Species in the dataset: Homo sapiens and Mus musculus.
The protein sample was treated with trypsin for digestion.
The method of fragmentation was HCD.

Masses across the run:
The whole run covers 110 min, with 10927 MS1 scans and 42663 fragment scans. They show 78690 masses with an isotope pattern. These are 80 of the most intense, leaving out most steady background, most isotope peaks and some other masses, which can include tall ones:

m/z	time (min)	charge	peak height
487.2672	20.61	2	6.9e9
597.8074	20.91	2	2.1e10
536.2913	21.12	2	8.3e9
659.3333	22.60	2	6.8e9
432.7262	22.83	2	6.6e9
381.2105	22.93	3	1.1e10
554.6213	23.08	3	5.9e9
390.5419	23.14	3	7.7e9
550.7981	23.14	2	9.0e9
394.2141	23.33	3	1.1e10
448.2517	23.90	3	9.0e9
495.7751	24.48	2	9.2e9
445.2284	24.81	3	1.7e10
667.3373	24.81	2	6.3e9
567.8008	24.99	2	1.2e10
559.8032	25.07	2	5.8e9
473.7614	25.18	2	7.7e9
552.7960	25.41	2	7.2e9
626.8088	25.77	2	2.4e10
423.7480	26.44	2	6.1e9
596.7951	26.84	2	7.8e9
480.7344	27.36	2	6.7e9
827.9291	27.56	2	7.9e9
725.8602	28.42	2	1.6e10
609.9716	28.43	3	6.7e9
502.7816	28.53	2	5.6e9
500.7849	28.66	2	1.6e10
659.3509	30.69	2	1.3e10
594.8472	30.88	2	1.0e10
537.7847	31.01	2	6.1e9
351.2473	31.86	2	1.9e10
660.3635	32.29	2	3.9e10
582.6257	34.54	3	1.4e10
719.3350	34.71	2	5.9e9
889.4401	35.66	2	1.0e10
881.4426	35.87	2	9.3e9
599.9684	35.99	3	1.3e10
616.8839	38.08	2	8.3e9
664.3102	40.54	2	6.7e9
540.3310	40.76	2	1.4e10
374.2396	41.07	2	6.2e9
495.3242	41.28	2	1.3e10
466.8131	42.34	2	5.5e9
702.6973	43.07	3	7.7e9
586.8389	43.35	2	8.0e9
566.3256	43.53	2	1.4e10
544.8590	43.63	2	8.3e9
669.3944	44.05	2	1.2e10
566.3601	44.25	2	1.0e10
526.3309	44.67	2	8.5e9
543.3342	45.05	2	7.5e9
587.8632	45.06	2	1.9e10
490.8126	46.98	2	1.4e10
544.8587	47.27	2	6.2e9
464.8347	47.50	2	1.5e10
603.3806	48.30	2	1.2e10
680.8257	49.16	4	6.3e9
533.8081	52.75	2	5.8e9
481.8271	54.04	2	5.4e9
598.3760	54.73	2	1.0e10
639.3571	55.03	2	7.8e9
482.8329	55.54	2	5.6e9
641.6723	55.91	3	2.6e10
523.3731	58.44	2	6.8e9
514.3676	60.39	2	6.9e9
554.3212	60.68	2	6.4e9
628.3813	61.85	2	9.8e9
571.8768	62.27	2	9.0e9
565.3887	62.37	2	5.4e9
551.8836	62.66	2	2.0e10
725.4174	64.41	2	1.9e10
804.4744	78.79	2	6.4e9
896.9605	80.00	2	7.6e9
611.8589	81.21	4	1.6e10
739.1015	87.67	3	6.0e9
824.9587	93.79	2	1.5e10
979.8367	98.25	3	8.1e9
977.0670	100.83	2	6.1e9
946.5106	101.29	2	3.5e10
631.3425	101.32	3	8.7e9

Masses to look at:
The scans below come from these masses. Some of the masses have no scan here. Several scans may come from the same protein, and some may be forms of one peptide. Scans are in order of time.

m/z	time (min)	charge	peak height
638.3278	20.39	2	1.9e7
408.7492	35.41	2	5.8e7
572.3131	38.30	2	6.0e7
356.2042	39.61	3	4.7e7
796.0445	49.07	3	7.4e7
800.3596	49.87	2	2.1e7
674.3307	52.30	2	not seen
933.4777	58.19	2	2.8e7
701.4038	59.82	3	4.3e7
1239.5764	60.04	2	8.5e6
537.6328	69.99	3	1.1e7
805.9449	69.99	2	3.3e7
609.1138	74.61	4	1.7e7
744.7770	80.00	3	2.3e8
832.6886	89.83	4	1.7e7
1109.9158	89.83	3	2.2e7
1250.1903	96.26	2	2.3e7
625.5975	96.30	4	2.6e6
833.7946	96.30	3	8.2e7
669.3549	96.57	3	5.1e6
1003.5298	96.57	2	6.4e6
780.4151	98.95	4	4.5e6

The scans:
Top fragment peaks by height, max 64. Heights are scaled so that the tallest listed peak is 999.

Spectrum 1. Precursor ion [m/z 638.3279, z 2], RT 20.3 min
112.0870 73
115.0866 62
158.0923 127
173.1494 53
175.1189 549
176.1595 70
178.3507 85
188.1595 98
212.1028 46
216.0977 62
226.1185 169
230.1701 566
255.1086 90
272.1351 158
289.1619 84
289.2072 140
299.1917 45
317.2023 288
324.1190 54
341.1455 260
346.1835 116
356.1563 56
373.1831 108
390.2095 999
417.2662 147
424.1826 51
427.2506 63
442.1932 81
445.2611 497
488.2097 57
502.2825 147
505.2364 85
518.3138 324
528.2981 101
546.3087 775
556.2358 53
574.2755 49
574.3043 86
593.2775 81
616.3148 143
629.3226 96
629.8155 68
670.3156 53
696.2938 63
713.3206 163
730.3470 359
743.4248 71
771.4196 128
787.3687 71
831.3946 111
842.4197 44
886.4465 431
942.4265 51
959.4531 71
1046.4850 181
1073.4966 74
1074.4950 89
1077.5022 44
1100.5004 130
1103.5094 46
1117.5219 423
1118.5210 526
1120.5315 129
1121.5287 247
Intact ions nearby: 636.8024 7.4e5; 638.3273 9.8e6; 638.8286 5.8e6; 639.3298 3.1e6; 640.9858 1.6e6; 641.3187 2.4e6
Shortlist: {"[TMT6plex]-SQTPQDTNR": "confident, 99%"}
Protein: BCL2/adenovirus E1B 19 kDa protein-interacting protein 3 (BNIP3, Q12983)
Annotated peaks: 175.1189 [y1]; 289.1619 [y2]; 390.2095 [y3]; 505.2364 [y4]; 730.3470 [y6]; 831.3946 [y7]; 959.4531 [y8]; 317.2023 [b1]; 445.2611 [b2]; 546.3087 [b3]; 771.4196 [b5]; 886.4465 [b6]; 158.0923 [y1-NH3]; 272.1351 [y2-NH3]; 373.1831 [y3-NH3]; 488.2097 [y4-NH3]; 713.3206 [y6-NH3]; 942.4265 [y8-NH3]; 427.2506 [b2-H2O]; 528.2981 [b3-H2O]; 289.2072 [a1]; 417.2662 [a2]; 518.3138 [a3]; 743.4248 [a5]; 629.3226 [precursor-H2O(2+)]; 629.8155 [precursor-NH3(2+)]; 216.0977 [internal-TN]; 226.1185 [internal-PQ]; 341.1455 [internal-PQD]; 442.1932 [internal-TPQD]; 556.2358 [internal-PQDTN]; 112.0870 [immonium R-NH3]; 230.1701 [tag ion]

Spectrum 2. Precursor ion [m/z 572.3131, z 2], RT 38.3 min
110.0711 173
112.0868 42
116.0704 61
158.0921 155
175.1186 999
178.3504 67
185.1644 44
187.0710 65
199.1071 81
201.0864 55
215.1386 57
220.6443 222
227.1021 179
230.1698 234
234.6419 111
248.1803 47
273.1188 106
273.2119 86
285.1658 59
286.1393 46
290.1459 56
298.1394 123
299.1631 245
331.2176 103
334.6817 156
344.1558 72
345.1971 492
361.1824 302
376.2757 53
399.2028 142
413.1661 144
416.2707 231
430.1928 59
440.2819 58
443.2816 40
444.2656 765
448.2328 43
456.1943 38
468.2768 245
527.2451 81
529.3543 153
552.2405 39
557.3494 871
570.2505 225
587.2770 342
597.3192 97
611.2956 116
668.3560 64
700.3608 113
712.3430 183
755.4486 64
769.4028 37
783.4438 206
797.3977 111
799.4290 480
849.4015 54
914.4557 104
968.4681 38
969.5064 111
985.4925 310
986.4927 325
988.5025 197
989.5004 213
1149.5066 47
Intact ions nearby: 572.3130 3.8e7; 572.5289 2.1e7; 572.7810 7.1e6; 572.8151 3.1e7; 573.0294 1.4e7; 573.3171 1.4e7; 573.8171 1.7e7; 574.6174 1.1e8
Shortlist: {"[TMT6plex]-DVIPEADR": "confident, 99%"}
Protein: Integrin alpha-M (Itgam, P05555, Mus musculus)
Annotated peaks: 175.1186 [y1]; 290.1459 [y2]; 361.1824 [y3]; 587.2770 [y5]; 700.3608 [y6]; 799.4290 [y7]; 345.1971 [b1]; 444.2656 [b2]; 557.3494 [b3]; 783.4438 [b5]; 969.5064 [b7]; 158.0921 [y1-NH3]; 273.1188 [y2-NH3]; 344.1558 [y3-NH3]; 570.2505 [y5-NH3]; 416.2707 [a2]; 529.3543 [a3]; 755.4486 [a5]; 187.0710 [internal-AD]; 199.1071 [internal-PE-CO]; 201.0864 [internal-EA]; 227.1021 [internal-PE]; 298.1394 [internal-PEA]; 413.1661 [internal-PEAD]; 112.0868 [immonium R-NH3]; 230.1698 [tag ion]
Likely also present: [TMT6plex]-THEAEIVEGENHTYC[Carbamidomethyl]IR, 4+, precursor 572.53. Ions: 448.2328 [y3]; 468.2768 [b2]; 597.3192 [b3]; 611.2956 [y4]; 668.3560 [b4]; 712.3430 [y5]; 797.3977 [b5]; 849.4015 [y6]; 1149.5066 [y9]

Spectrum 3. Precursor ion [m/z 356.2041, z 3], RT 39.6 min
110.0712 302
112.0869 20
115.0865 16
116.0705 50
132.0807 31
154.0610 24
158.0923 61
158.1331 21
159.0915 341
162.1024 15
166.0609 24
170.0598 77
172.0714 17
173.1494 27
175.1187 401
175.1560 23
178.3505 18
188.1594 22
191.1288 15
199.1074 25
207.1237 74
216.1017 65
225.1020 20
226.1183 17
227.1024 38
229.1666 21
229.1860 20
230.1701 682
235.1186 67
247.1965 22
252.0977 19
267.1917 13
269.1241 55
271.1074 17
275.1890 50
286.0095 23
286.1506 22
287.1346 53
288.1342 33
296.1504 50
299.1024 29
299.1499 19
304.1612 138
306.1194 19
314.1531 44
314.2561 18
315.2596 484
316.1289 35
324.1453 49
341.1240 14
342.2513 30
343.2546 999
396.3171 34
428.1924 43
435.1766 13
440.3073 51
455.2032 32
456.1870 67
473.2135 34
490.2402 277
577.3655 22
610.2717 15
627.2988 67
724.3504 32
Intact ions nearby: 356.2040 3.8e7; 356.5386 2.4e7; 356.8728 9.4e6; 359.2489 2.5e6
Shortlist: {"[TMT6plex]-IPHPSMR": "leaning, 80%", "anything else": "doubtful, 20%"}
Protein: Runt-related transcription factor 2 (RUNX2, Q13950), if the peptide is right
Annotated peaks: 175.1187 [y1]; 490.2402 [y4]; 627.2988 [y5]; 314.1531 [y5(2+)]; 724.3504 [y6]; 343.2546 [b1]; 440.3073 [b2]; 577.3655 [b3]; 158.0923 [y1-NH3]; 473.2135 [y4-NH3]; 610.2717 [y5-NH3]; 315.2596 [a1]; 207.1237 [internal-PH-CO]; 235.1186 [internal-PH]; 316.1289 [internal-PSM]; 110.0712 [immonium H]; 112.0869 [immonium R-NH3]; 230.1701 [tag ion]

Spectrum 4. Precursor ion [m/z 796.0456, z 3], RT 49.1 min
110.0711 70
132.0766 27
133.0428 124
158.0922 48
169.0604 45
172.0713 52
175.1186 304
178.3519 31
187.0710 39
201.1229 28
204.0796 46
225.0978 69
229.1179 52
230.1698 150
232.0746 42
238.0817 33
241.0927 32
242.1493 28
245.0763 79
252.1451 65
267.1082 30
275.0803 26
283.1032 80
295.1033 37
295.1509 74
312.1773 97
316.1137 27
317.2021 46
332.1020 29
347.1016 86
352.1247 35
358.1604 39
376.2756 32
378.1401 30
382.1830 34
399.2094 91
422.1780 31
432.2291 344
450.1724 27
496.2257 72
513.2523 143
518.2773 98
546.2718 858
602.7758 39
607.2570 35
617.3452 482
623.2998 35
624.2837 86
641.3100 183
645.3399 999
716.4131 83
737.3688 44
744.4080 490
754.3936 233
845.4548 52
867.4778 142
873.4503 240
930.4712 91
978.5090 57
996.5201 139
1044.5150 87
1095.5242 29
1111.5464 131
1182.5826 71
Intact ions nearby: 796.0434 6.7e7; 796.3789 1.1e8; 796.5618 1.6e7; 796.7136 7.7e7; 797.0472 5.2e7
Shortlist: {"[TMT6plex]-SDNVVEGNC[Carbamidomethyl]ADELLQNSHR": "confident, 99%"}
Protein: Glutamyl-tRNA(Gln) amidotransferase subunit C, mitochondrial (GATC, O43716)
Annotated peaks: 175.1186 [y1]; 312.1773 [y2]; 399.2094 [y3]; 513.2523 [y4]; 641.3100 [y5]; 754.3936 [y6]; 867.4778 [y7]; 996.5201 [y8]; 1111.5464 [y9]; 1182.5826 [y10]; 317.2021 [b1]; 432.2291 [b2]; 546.2718 [b3]; 645.3399 [b4]; 744.4080 [b5]; 873.4503 [b6]; 930.4712 [b7]; 1044.5150 [b8]; 158.0922 [y1-NH3]; 295.1509 [y2-NH3]; 382.1830 [y3-NH3]; 496.2257 [y4-NH3]; 623.2998 [y5-H2O]; 624.2837 [y5-NH3]; 737.3688 [y6-NH3]; 978.5090 [y8-H2O]; 518.2773 [a3]; 617.3452 [a4]; 716.4131 [a5]; 845.4548 [a6]; 169.0604 [internal-EG-H2O]; 172.0713 [internal-GN]; 187.0710 [internal-EG]; 201.1229 [internal-VE-CO]; 204.0796 [internal-C[Carbamidomethyl]A-CO]; 225.0978 [internal-SH]; 229.1179 [internal-VE]; 232.0746 [internal-C[Carbamidomethyl]A]; 242.1493 [internal-LQ]; 245.0763 [internal-DE]; 275.0803 [internal-NC[Carbamidomethyl]]; 316.1137 [internal-ADE]; 332.1020 [internal-GNC[Carbamidomethyl]]; 347.1016 [internal-C[Carbamidomethyl]AD]; 358.1604 [internal-DEL]; 110.0711 [immonium H]; 133.0428 [immonium C(cam)]; 230.1698 [tag ion]

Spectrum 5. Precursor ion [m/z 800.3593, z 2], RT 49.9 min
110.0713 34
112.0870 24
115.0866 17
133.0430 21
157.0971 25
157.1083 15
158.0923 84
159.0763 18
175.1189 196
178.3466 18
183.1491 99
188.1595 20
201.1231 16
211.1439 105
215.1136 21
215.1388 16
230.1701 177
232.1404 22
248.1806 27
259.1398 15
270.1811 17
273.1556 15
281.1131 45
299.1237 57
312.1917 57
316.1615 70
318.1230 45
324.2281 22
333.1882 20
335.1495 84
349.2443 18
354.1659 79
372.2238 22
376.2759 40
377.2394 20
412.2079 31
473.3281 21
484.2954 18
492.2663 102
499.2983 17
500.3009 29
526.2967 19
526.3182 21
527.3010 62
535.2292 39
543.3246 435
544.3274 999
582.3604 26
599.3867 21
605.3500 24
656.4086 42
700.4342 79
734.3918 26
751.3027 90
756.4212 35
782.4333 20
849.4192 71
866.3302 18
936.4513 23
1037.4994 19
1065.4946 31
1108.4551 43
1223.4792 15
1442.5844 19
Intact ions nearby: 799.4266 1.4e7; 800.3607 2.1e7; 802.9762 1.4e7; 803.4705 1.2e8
Shortlist: {"[TMT6plex]-FDIEDSEAEC[Carbamidomethyl]R": "confident, 99%"}
Protein: Microtubule-actin cross-linking factor 1, isoforms 1/2/3/4 (Macf1, Q9QXZ0, Mus musculus)
Annotated peaks: 175.1189 [y1]; 335.1495 [y2]; 535.2292 [y4]; 751.3027 [y6]; 866.3302 [y7]; 1108.4551 [y9]; 1223.4792 [y10]; 377.2394 [b1]; 492.2663 [b2]; 605.3500 [b3]; 734.3918 [b4]; 849.4192 [b5]; 936.4513 [b6]; 1065.4946 [b7]; 157.1083 [y1-H2O]; 158.0923 [y1-NH3]; 318.1230 [y2-NH3]; 349.2443 [a1]; 1037.4994 [a7]; 112.0870 [immonium R-NH3]; 133.0430 [immonium C(cam)]; 230.1701 [tag ion]

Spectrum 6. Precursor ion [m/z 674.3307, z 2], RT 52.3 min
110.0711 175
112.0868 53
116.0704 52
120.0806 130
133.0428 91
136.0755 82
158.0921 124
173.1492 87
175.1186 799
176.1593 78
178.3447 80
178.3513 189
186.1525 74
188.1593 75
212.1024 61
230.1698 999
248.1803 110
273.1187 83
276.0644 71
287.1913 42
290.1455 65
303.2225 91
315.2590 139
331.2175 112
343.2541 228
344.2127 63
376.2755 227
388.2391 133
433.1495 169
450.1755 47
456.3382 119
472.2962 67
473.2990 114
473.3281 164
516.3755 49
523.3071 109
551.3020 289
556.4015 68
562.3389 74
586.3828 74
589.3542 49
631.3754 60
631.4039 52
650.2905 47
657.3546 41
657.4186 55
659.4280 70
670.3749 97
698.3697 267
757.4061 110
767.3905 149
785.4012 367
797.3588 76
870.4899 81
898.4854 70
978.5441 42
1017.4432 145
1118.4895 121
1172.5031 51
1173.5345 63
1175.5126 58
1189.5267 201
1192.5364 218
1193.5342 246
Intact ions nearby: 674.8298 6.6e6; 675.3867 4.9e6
Shortlist: {"[TMT6plex]-TGYFSIC[Carbamidomethyl]DR": "confident, 99%"}
Protein: Zinc finger CCCH domain-containing protein 7A (ZC3H7A, Q8IWR0)
Annotated peaks: 175.1186 [y1]; 290.1455 [y2]; 450.1755 [y3]; 650.2905 [y5]; 797.3588 [y6]; 1017.4432 [y8]; 331.2175 [b1]; 388.2391 [b2]; 551.3020 [b3]; 698.3697 [b4]; 785.4012 [b5]; 898.4854 [b6]; 1173.5345 [b8]; 158.0921 [y1-NH3]; 273.1187 [y2-NH3]; 433.1495 [y3-NH3]; 767.3905 [b5-H2O]; 303.2225 [a1]; 523.3071 [a3]; 670.3749 [a4]; 757.4061 [a5]; 870.4899 [a6]; 112.0868 [immonium R-NH3]; 120.0806 [immonium F]; 133.0428 [immonium C(cam)]; 136.0755 [immonium Y]; 230.1698 [tag ion]

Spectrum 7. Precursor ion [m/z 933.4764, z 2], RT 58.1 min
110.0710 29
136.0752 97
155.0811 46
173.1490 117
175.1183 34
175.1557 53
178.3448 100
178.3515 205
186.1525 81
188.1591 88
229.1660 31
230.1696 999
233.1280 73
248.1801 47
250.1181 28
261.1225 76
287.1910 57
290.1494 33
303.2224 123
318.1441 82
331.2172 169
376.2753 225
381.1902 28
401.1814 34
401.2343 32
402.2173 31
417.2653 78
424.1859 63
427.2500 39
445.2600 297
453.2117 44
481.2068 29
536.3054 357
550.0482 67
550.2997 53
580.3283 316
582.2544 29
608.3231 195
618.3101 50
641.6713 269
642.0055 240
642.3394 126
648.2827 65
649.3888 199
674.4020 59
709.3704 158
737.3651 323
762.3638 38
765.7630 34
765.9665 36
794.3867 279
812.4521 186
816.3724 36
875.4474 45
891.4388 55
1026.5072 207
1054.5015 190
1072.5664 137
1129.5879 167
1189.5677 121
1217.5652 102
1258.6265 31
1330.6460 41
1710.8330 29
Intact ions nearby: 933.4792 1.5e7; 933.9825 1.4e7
Shortlist: {"[TMT6plex]-TNYEGPYYIC[Carbamidomethyl]K[TMT6plex]": "confident, 99%"}
Protein: Zinc finger CCCH domain-containing protein 7A (ZC3H7A, Q8IWR0)
Annotated peaks: 376.2753 [y1]; 536.3054 [y2]; 649.3888 [y3]; 812.4521 [y4]; 1072.5664 [y6]; 1129.5879 [y7]; 1258.6265 [y8]; 331.2172 [b1]; 445.2600 [b2]; 608.3231 [b3]; 737.3651 [b4]; 794.3867 [b5]; 891.4388 [b6]; 1054.5015 [b7]; 1217.5652 [b8]; 1330.6460 [b9]; 427.2500 [b2-H2O]; 303.2224 [a1]; 417.2653 [a2]; 580.3283 [a3]; 709.3704 [a4]; 1026.5072 [a7]; 1189.5677 [a8]; 155.0811 [internal-GP]; 233.1280 [internal-PY-CO]; 261.1225 [internal-PY]; 318.1441 [internal-GPY]; 424.1859 [internal-PYY]; 481.2068 [internal-GPYY]; 136.0752 [immonium Y]; 230.1696 [tag ion]

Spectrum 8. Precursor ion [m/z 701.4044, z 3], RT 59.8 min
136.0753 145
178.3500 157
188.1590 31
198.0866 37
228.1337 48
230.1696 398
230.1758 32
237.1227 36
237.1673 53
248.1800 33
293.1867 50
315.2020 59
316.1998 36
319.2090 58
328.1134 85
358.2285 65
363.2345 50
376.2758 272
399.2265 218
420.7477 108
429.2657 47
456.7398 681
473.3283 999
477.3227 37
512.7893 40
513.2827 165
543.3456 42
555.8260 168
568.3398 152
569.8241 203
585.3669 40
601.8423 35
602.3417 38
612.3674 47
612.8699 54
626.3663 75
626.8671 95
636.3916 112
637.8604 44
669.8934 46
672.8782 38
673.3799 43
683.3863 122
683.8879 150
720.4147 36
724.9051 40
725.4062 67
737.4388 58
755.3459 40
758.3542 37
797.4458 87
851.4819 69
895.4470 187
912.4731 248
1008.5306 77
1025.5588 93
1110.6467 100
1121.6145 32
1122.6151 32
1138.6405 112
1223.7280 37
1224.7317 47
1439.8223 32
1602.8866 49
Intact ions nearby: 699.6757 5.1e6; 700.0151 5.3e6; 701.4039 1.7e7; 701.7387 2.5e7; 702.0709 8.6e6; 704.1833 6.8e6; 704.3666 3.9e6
Shortlist: {"[TMT6plex]-QARPDDLLINTYPK[TMT6plex]": "confident, 99%"}
Protein: Sulfotransferase 1A3 (SULT1A3, P0DMM9)
Annotated peaks: 376.2758 [y1]; 473.3283 [y2]; 237.1673 [y2(2+)]; 636.3916 [y3]; 737.4388 [y4]; 851.4819 [y5]; 358.2285 [b1]; 429.2657 [b2]; 585.3669 [b3]; 293.1867 [b3(2+)]; 797.4458 [b5]; 399.2265 [b5(2+)]; 912.4731 [b6]; 456.7398 [b6(2+)]; 1025.5588 [b7]; 513.2827 [b7(2+)]; 1138.6405 [b8]; 569.8241 [b8(2+)]; 626.3663 [b9(2+)]; 683.3863 [b10(2+)]; 720.4147 [y4-NH3]; 568.3398 [b3-NH3]; 895.4470 [b6-NH3]; 1008.5306 [b7-NH3]; 1121.6145 [b8-NH3]; 724.9051 [b11-H2O(2+)]; 1110.6467 [a8]; 228.1337 [internal-IN]; 328.1134 [internal-PDD]; 136.0753 [immonium Y]; 230.1696 [tag ion]; 626.8671 [b9(2+) iso1]; 683.8879 [b10(2+) iso1]; 725.4062 [b11-H2O(2+) iso1]; 1122.6151 [b8-NH3 iso1]

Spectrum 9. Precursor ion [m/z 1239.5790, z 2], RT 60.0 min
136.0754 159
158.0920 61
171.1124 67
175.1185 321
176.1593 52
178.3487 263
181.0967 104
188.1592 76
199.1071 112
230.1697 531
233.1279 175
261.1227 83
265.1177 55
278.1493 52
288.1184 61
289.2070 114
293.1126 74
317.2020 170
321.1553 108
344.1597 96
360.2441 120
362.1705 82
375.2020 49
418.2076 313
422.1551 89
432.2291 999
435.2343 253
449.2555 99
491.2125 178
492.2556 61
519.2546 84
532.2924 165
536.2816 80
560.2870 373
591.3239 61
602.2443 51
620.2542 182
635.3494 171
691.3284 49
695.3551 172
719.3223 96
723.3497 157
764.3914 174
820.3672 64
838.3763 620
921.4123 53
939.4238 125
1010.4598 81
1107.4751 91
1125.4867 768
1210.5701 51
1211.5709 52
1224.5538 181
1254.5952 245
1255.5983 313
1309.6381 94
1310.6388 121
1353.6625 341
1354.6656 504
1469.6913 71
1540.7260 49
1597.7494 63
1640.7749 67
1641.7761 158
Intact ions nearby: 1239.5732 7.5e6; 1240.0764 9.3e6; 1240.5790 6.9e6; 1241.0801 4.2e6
Shortlist: {"[TMT6plex]-SDQYDTADVPTYEEVTPYR": "confident, 99%"}
Protein: MAGUK p55 subfamily member 7 (MPP7, Q5T2T1)
Annotated peaks: 175.1185 [y1]; 435.2343 [y3]; 536.2816 [y4]; 635.3494 [y5]; 764.3914 [y6]; 1254.5952 [y10]; 1353.6625 [y11]; 1640.7749 [y14]; 317.2020 [b1]; 432.2291 [b2]; 560.2870 [b3]; 723.3497 [b4]; 838.3763 [b5]; 939.4238 [b6]; 1010.4598 [b7]; 1125.4867 [b8]; 1224.5538 [b9]; 158.0920 [y1-NH3]; 321.1553 [y2-NH3]; 418.2076 [y3-NH3]; 519.2546 [y4-NH3]; 820.3672 [b5-H2O]; 921.4123 [b6-H2O]; 1107.4751 [b8-H2O]; 289.2070 [a1]; 532.2924 [a3]; 695.3551 [a4]; 171.1124 [internal-PT-CO]; 181.0967 [internal-PT-H2O]; 199.1071 [internal-PT]; 233.1279 [internal-PY-CO]; 261.1227 [internal-PY]; 265.1177 [internal-TY]; 288.1184 [internal-DTA]; 293.1126 [internal-YE]; 344.1597 [internal-PTY-H2O]; 362.1705 [internal-PTY]; 422.1551 [internal-YEE]; 491.2125 [internal-PTYE]; 620.2542 [internal-PTYEE]; 719.3223 [internal-PTYEEV]; 136.0754 [immonium Y]; 230.1697 [tag ion]; 1255.5983 [y10 iso1]; 1354.6656 [y11 iso1]

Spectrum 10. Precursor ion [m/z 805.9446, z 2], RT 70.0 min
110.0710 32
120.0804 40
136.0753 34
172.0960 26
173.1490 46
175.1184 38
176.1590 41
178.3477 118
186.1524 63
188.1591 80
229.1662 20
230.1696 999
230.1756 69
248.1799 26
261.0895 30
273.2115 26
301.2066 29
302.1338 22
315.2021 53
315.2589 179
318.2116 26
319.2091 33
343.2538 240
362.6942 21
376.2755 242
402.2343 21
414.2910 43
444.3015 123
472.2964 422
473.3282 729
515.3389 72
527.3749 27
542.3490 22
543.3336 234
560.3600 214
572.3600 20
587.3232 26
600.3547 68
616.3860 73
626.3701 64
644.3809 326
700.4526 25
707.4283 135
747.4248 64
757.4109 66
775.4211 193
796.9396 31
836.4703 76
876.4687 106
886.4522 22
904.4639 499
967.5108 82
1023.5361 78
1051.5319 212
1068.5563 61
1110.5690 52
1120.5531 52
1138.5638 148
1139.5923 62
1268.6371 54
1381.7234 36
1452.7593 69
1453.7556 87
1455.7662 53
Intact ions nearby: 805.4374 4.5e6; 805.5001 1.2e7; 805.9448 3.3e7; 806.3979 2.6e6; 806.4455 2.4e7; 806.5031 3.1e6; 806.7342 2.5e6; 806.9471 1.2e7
Shortlist: {"[TMT6plex]-LEATMEFSPK[TMT6plex]": "confident, 99%"}
Protein: Integrin alpha-M (Itgam, P05555, Mus musculus)
Annotated peaks: 376.2755 [y1]; 473.3282 [y2]; 560.3600 [y3]; 707.4283 [y4]; 836.4703 [y5]; 967.5108 [y6]; 1068.5563 [y7]; 1139.5923 [y8]; 1268.6371 [y9]; 343.2538 [b1]; 472.2964 [b2]; 543.3336 [b3]; 644.3809 [b4]; 775.4211 [b5]; 904.4639 [b6]; 1051.5319 [b7]; 1138.5638 [b8]; 542.3490 [y3-H2O]; 626.3701 [b4-H2O]; 757.4109 [b5-H2O]; 886.4522 [b6-H2O]; 1120.5531 [b8-H2O]; 315.2589 [a1]; 444.3015 [a2]; 515.3389 [a3]; 616.3860 [a4]; 747.4248 [a5]; 876.4687 [a6]; 1023.5361 [a7]; 1110.5690 [a8]; 796.9396 [precursor-H2O(2+)]; 261.0895 [internal-ME]; 302.1338 [internal-EAT]; 120.0804 [immonium F]; 230.1696 [tag ion]

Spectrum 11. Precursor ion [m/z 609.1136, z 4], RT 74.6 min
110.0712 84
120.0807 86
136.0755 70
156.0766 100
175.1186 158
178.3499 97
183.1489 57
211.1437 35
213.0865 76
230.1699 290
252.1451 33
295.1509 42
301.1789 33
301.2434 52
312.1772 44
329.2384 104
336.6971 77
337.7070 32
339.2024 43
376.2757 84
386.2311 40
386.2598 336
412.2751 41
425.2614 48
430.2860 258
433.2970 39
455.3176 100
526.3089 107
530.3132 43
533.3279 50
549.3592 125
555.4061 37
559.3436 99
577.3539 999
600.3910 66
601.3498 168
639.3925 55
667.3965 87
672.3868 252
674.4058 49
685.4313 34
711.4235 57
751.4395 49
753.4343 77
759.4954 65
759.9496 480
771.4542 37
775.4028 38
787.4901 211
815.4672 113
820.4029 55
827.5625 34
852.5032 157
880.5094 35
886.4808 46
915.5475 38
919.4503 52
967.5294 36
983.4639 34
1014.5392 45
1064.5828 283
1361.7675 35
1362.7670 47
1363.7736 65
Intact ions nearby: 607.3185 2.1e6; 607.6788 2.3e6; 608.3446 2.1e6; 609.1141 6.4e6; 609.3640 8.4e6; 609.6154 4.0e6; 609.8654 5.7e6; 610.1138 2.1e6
Shortlist: {"[TMT6plex]-VTFPLQPK[TMT6plex]PDVNLTIHR": "confident, 99%"}
Protein: von Willebrand factor A domain-containing protein 5A (VWA5A, O00534)
Annotated peaks: 175.1186 [y1]; 312.1772 [y2]; 425.2614 [y3]; 526.3089 [y4]; 639.3925 [y5]; 753.4343 [y6]; 852.5032 [y7]; 967.5294 [y8]; 1064.5828 [y9]; 711.4235 [y10(2+)]; 759.9496 [y11(2+)]; 329.2384 [b1]; 430.2860 [b2]; 577.3539 [b3]; 674.4058 [b4]; 787.4901 [b5]; 915.5475 [b6]; 685.4313 [b8(2+)]; 295.1509 [y2-NH3]; 751.4395 [y11-NH3(2+)]; 815.4672 [y12-NH3(2+)]; 412.2751 [b2-H2O]; 559.3436 [b3-H2O]; 301.2434 [a1]; 549.3592 [a3]; 759.4954 [a5]; 183.1489 [internal-PL-CO]; 211.1437 [internal-PL]; 213.0865 [internal-PD]; 339.2024 [internal-PLQ]; 455.3176 [internal-PK[TMT6plex]]; 667.3965 [internal-PK[TMT6plex]PD]; 880.5094 [internal-PK[TMT6plex]PDVN]; 110.0712 [immonium H]; 120.0807 [immonium F]; 230.1699 [tag ion]

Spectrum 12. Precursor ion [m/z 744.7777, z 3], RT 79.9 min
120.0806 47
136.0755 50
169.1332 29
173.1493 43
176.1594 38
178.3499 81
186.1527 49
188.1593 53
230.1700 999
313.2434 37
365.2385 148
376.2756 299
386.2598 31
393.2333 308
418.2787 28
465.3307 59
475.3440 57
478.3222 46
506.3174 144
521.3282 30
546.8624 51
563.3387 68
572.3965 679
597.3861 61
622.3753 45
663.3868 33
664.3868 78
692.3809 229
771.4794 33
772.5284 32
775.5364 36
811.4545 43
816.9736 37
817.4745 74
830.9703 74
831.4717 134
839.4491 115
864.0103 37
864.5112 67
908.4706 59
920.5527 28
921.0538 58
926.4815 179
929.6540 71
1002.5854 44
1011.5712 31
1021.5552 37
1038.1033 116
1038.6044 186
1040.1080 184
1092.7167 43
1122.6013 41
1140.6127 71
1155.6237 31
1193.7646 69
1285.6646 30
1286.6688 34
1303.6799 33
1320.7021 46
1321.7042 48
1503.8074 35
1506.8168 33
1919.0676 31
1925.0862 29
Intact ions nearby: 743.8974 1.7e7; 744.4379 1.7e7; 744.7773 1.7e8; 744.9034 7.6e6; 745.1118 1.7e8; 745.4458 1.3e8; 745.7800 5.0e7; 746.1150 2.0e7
Shortlist: {"[TMT6plex]-YLGEFSITYK[TMT6plex]PVK[TMT6plex]": "confident, 99%"}
Protein: Small ribosomal subunit protein uS19 (RPS15, P62841)
Annotated peaks: 376.2756 [y1]; 475.3440 [y2]; 572.3965 [y3]; 929.6540 [y4]; 465.3307 [y4(2+)]; 1092.7167 [y5]; 546.8624 [y5(2+)]; 1193.7646 [y6]; 597.3861 [y6(2+)]; 864.0103 [y11(2+)]; 920.5527 [y12(2+)]; 393.2333 [b1]; 506.3174 [b2]; 563.3387 [b3]; 692.3809 [b4]; 839.4491 [b5]; 926.4815 [b6]; 1140.6127 [b8]; 1303.6799 [b9]; 830.9703 [b10(2+)]; 908.4706 [b6-H2O]; 1021.5552 [b7-H2O]; 1122.6013 [b8-H2O]; 1285.6646 [b9-H2O]; 365.2385 [a1]; 478.3222 [a2]; 664.3868 [a4]; 811.4545 [a5]; 521.3282 [internal-YK[TMT6plex]]; 622.3753 [internal-TYK[TMT6plex]]; 120.0806 [immonium F]; 136.0755 [immonium Y]; 230.1700 [tag ion]; 831.4717 [b10(2+) iso1]; 864.5112 [y11(2+) iso1]; 921.0538 [y12(2+) iso1]; 1286.6688 [b9-H2O iso1]

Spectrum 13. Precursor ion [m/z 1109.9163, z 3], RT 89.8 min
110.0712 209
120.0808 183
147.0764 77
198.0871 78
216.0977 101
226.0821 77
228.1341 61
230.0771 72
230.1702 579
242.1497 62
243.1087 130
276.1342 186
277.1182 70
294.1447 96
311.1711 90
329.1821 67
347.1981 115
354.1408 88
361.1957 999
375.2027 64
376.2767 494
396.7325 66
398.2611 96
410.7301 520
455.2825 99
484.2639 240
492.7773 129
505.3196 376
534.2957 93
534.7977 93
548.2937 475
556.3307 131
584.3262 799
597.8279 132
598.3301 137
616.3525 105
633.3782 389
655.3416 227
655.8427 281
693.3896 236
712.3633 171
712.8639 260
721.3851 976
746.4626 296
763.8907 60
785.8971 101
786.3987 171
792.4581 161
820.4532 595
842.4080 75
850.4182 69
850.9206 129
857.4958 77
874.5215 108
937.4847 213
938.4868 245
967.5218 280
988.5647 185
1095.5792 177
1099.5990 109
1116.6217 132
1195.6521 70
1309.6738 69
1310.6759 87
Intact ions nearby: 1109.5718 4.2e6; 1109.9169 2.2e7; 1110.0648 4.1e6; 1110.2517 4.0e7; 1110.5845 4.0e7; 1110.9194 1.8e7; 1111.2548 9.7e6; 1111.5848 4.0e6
Shortlist: {"[TMT6plex]-PAGEHVFQVDNFEALNTIQNQLQEK[TMT6plex]": "confident, 99%"}
Protein: Integrin alpha-M (Itgam, P05555, Mus musculus)
Annotated peaks: 376.2767 [y1]; 505.3196 [y2]; 633.3782 [y3]; 746.4626 [y4]; 874.5215 [y5]; 988.5647 [y6]; 1116.6217 [y7]; 398.2611 [b2]; 455.2825 [b3]; 584.3262 [b4]; 721.3851 [b5]; 361.1957 [b5(2+)]; 820.4532 [b6]; 410.7301 [b6(2+)]; 967.5218 [b7]; 484.2639 [b7(2+)]; 1095.5792 [b8]; 548.2937 [b8(2+)]; 597.8279 [b9(2+)]; 1309.6738 [b10]; 655.3416 [b10(2+)]; 712.3633 [b11(2+)]; 785.8971 [b12(2+)]; 850.4182 [b13(2+)]; 616.3525 [y3-NH3]; 857.4958 [y5-NH3]; 1099.5990 [y7-NH3]; 556.3307 [a4]; 693.3896 [a5]; 792.4581 [a6]; 198.0871 [internal-NT-H2O]; 216.0977 [internal-NT]; 228.1341 [internal-QV]; 230.0771 [internal-DN]; 242.1497 [internal-IQ]; 243.1087 [internal-QN]; 276.1342 [internal-FQ]; 277.1182 [internal-FE]; 311.1711 [internal-LNT-H2O]; 329.1821 [internal-LNT]; 375.2027 [internal-VFQ]; 110.0712 [immonium H]; 120.0808 [immonium F]; 230.1702 [tag ion]; 598.3301 [b9(2+) iso1]; 655.8427 [b10(2+) iso1]; 712.8639 [b11(2+) iso1]; 786.3987 [b12(2+) iso1]; 850.9206 [b13(2+) iso1]; 1310.6759 [b10 iso1]

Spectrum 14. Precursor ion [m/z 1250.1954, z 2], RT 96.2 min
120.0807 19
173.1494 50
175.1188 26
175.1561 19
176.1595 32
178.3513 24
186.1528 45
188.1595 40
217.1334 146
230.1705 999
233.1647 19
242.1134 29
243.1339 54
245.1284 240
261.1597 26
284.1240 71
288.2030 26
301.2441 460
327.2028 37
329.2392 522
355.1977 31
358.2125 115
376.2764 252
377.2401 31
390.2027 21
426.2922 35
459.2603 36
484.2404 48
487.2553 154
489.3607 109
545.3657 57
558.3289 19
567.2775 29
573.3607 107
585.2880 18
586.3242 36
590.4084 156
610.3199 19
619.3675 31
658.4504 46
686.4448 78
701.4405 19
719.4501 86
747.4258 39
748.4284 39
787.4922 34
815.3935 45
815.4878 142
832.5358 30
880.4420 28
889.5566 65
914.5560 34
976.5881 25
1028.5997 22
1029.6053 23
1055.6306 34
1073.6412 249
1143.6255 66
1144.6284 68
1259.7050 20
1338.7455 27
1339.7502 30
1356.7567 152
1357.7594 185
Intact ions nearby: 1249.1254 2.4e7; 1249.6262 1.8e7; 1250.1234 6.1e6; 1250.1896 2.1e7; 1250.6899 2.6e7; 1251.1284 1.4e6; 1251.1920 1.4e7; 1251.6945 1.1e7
Shortlist: {"[TMT6plex]-VPFLEVNDPGEPSGLETLK[TMT6plex]": "fairly confident, 90%"}
Protein: Sulfotransferase 1A3 (SULT1A3, P0DMM9)
Annotated peaks: 376.2764 [y1]; 489.3607 [y2]; 590.4084 [y3]; 719.4501 [y4]; 832.5358 [y5]; 889.5566 [y6]; 976.5881 [y7]; 1073.6412 [y8]; 1259.7050 [y10]; 1356.7567 [y11]; 329.2392 [b1]; 426.2922 [b2]; 573.3607 [b3]; 686.4448 [b4]; 815.4878 [b5]; 914.5560 [b6]; 1028.5997 [b7]; 1143.6255 [b8]; 701.4405 [y4-H2O]; 1055.6306 [y8-H2O]; 1338.7455 [y11-H2O]; 301.2441 [a1]; 545.3657 [a3]; 658.4504 [a4]; 787.4922 [a5]; 217.1334 [internal-PF-CO]; 233.1647 [internal-FL-CO]; 242.1134 [internal-PSG]; 243.1339 [internal-LE]; 245.1284 [internal-PF]; 261.1597 [internal-FL]; 284.1240 [internal-PGE]; 355.1977 [internal-PSGL]; 358.2125 [internal-PFL]; 390.2027 [internal-FLE]; 484.2404 [internal-PSGLE]; 487.2553 [internal-PFLE]; 585.2880 [internal-PSGLET]; 586.3242 [internal-PFLEV]; 120.0807 [immonium F]; 230.1705 [tag ion]; 1029.6053 [b7 iso1]; 1144.6284 [b8 iso1]; 1339.7502 [y11-H2O iso1]; 1357.7594 [y11 iso1]

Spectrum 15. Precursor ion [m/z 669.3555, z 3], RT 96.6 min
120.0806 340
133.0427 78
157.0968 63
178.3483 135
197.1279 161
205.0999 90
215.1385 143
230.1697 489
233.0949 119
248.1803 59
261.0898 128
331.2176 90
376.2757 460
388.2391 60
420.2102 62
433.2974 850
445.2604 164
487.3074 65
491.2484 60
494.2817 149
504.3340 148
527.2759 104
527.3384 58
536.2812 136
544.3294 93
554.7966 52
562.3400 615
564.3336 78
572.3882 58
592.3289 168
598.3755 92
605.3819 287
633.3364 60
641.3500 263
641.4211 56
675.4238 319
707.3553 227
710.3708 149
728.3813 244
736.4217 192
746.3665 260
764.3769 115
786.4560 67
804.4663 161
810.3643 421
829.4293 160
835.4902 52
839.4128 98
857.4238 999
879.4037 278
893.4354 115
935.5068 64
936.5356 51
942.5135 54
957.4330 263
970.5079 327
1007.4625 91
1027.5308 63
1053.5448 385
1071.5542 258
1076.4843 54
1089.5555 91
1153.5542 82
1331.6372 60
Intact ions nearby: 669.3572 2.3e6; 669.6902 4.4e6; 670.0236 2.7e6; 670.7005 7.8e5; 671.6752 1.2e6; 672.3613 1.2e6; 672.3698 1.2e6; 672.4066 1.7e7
Shortlist: {"[TMT6plex]-TYFSELTMELEGK[TMT6plex]": "confident, 99%"}
Protein: Microtubule-actin cross-linking factor 1, isoforms 1/2/3/4 (Macf1, Q9QXZ0, Mus musculus)
Annotated peaks: 376.2757 [y1]; 433.2974 [y2]; 562.3400 [y3]; 675.4238 [y4]; 804.4663 [y5]; 935.5068 [y6]; 331.2176 [b1]; 494.2817 [b2]; 641.3500 [b3]; 728.3813 [b4]; 857.4238 [b5]; 970.5079 [b6]; 1071.5542 [b7]; 1331.6372 [b9]; 544.3294 [y3-H2O]; 786.4560 [y5-H2O]; 710.3708 [b4-H2O]; 839.4128 [b5-H2O]; 1053.5448 [b7-H2O]; 829.4293 [a5]; 942.5135 [a6]; 197.1279 [internal-LT-H2O]; 205.0999 [internal-TM-CO]; 215.1385 [internal-LT]; 233.0949 [internal-TM]; 261.0898 [internal-ME]; 120.0806 [immonium F]; 230.1697 [tag ion]

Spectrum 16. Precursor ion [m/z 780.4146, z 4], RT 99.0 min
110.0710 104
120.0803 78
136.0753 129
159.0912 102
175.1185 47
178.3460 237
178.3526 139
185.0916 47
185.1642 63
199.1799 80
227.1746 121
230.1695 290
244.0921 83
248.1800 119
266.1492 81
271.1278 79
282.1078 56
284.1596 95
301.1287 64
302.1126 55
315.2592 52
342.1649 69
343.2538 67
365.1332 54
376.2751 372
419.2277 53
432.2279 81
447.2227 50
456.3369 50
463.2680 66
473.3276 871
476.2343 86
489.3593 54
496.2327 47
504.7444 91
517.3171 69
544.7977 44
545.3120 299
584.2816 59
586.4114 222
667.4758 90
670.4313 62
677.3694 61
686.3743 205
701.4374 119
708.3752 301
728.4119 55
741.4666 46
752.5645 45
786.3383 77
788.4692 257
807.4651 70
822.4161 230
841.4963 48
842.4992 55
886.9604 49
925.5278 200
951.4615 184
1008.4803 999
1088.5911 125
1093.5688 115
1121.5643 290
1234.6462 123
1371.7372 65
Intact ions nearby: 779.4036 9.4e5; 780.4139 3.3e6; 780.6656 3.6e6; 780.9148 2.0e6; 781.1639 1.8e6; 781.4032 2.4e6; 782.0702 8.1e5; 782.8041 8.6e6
Shortlist: {"[TMT6plex]-DSLYNEGILIVWDPSVYHSDIPK[TMT6plex]": "confident, 99%"}
Protein: Beta-galactoside alpha-2,6-sialyltransferase 1 (ST6GAL1, P15907)
Annotated peaks: 376.2751 [y1]; 473.3276 [y2]; 586.4114 [y3]; 701.4374 [y4]; 788.4692 [y5]; 925.5278 [y6]; 463.2680 [y6(2+)]; 1088.5911 [y7]; 544.7977 [y7(2+)]; 1371.7372 [y10]; 686.3743 [y10(2+)]; 432.2279 [b2]; 545.3120 [b3]; 708.3752 [b4]; 822.4161 [b5]; 951.4615 [b6]; 1008.4803 [b7]; 1121.5643 [b8]; 1234.6462 [b9]; 677.3694 [y10-H2O(2+)]; 517.3171 [a3]; 1093.5688 [a8]; 185.0916 [internal-PS]; 199.1799 [internal-IL-CO]; 227.1746 [internal-IL]; 244.0921 [internal-NE]; 266.1492 [internal-PSV-H2O]; 284.1596 [internal-PSV]; 301.1287 [internal-YH]; 302.1126 [internal-WD]; 447.2227 [internal-PSVY]; 584.2816 [internal-PSVYH]; 110.0710 [immonium H]; 136.0753 [immonium Y]; 159.0912 [immonium W]; 230.1695 [tag ion]

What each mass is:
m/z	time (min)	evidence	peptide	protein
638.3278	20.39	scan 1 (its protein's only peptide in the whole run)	[TMT6plex]-SQTPQDTNR	BNIP3 (rests on one peptide)
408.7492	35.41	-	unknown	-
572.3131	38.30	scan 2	[TMT6plex]-DVIPEADR	Itgam
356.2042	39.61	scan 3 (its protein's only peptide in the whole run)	[TMT6plex]-IPHPSMR (uncertain)	RUNX2, if the peptide is right (rests on one peptide)
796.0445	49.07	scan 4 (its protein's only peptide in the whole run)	[TMT6plex]-SDNVVEGNC[Carbamidomethyl]ADELLQNSHR	GATC (rests on one peptide)
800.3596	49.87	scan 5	[TMT6plex]-FDIEDSEAEC[Carbamidomethyl]R	Macf1
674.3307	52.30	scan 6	[TMT6plex]-TGYFSIC[Carbamidomethyl]DR	ZC3H7A
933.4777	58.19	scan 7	[TMT6plex]-TNYEGPYYIC[Carbamidomethyl]K[TMT6plex]	ZC3H7A
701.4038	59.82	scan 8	[TMT6plex]-QARPDDLLINTYPK[TMT6plex]	SULT1A3
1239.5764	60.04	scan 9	[TMT6plex]-SDQYDTADVPTYEEVTPYR	MPP7
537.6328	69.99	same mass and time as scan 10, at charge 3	[TMT6plex]-LEATMEFSPK[TMT6plex]	Itgam
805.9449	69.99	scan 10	[TMT6plex]-LEATMEFSPK[TMT6plex]	Itgam
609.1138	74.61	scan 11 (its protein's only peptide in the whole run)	[TMT6plex]-VTFPLQPK[TMT6plex]PDVNLTIHR	VWA5A (rests on one peptide)
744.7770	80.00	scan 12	[TMT6plex]-YLGEFSITYK[TMT6plex]PVK[TMT6plex]	RPS15
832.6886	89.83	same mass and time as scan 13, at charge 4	[TMT6plex]-PAGEHVFQVDNFEALNTIQNQLQEK[TMT6plex]	Itgam
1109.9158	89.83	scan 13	[TMT6plex]-PAGEHVFQVDNFEALNTIQNQLQEK[TMT6plex]	Itgam
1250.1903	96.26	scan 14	[TMT6plex]-VPFLEVNDPGEPSGLETLK[TMT6plex]	SULT1A3
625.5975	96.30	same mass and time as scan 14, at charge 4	[TMT6plex]-VPFLEVNDPGEPSGLETLK[TMT6plex]	SULT1A3
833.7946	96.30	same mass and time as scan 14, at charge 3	[TMT6plex]-VPFLEVNDPGEPSGLETLK[TMT6plex]	SULT1A3
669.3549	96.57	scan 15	[TMT6plex]-TYFSELTMELEGK[TMT6plex]	Macf1
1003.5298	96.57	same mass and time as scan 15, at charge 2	[TMT6plex]-TYFSELTMELEGK[TMT6plex]	Macf1
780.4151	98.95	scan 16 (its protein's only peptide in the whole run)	[TMT6plex]-DSLYNEGILIVWDPSVYHSDIPK[TMT6plex]	ST6GAL1 (rests on one peptide)

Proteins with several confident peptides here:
- Scans 2, 10 and 13: 3 peptides of Integrin alpha-M (Itgam, P05555, Mus musculus). These scans cover residues 270-277, 307-331 and 620-629 of its 1153 residues.
- Scans 5 and 15: 2 peptides of Microtubule-actin cross-linking factor 1, isoforms 1/2/3/4 (Macf1, Q9QXZ0, Mus musculus). These scans cover residues 720-732 and 5138-5148 of its 7354 residues.
- Scans 6 and 7: 2 peptides of Zinc finger CCCH domain-containing protein 7A (ZC3H7A, Q8IWR0). These scans cover residues 497-507 and 901-909 of its 971 residues.
- Scans 8 and 14: 2 peptides of Sulfotransferase 1A3 (SULT1A3, P0DMM9). These scans cover residues 35-48 and 79-97 of its 295 residues.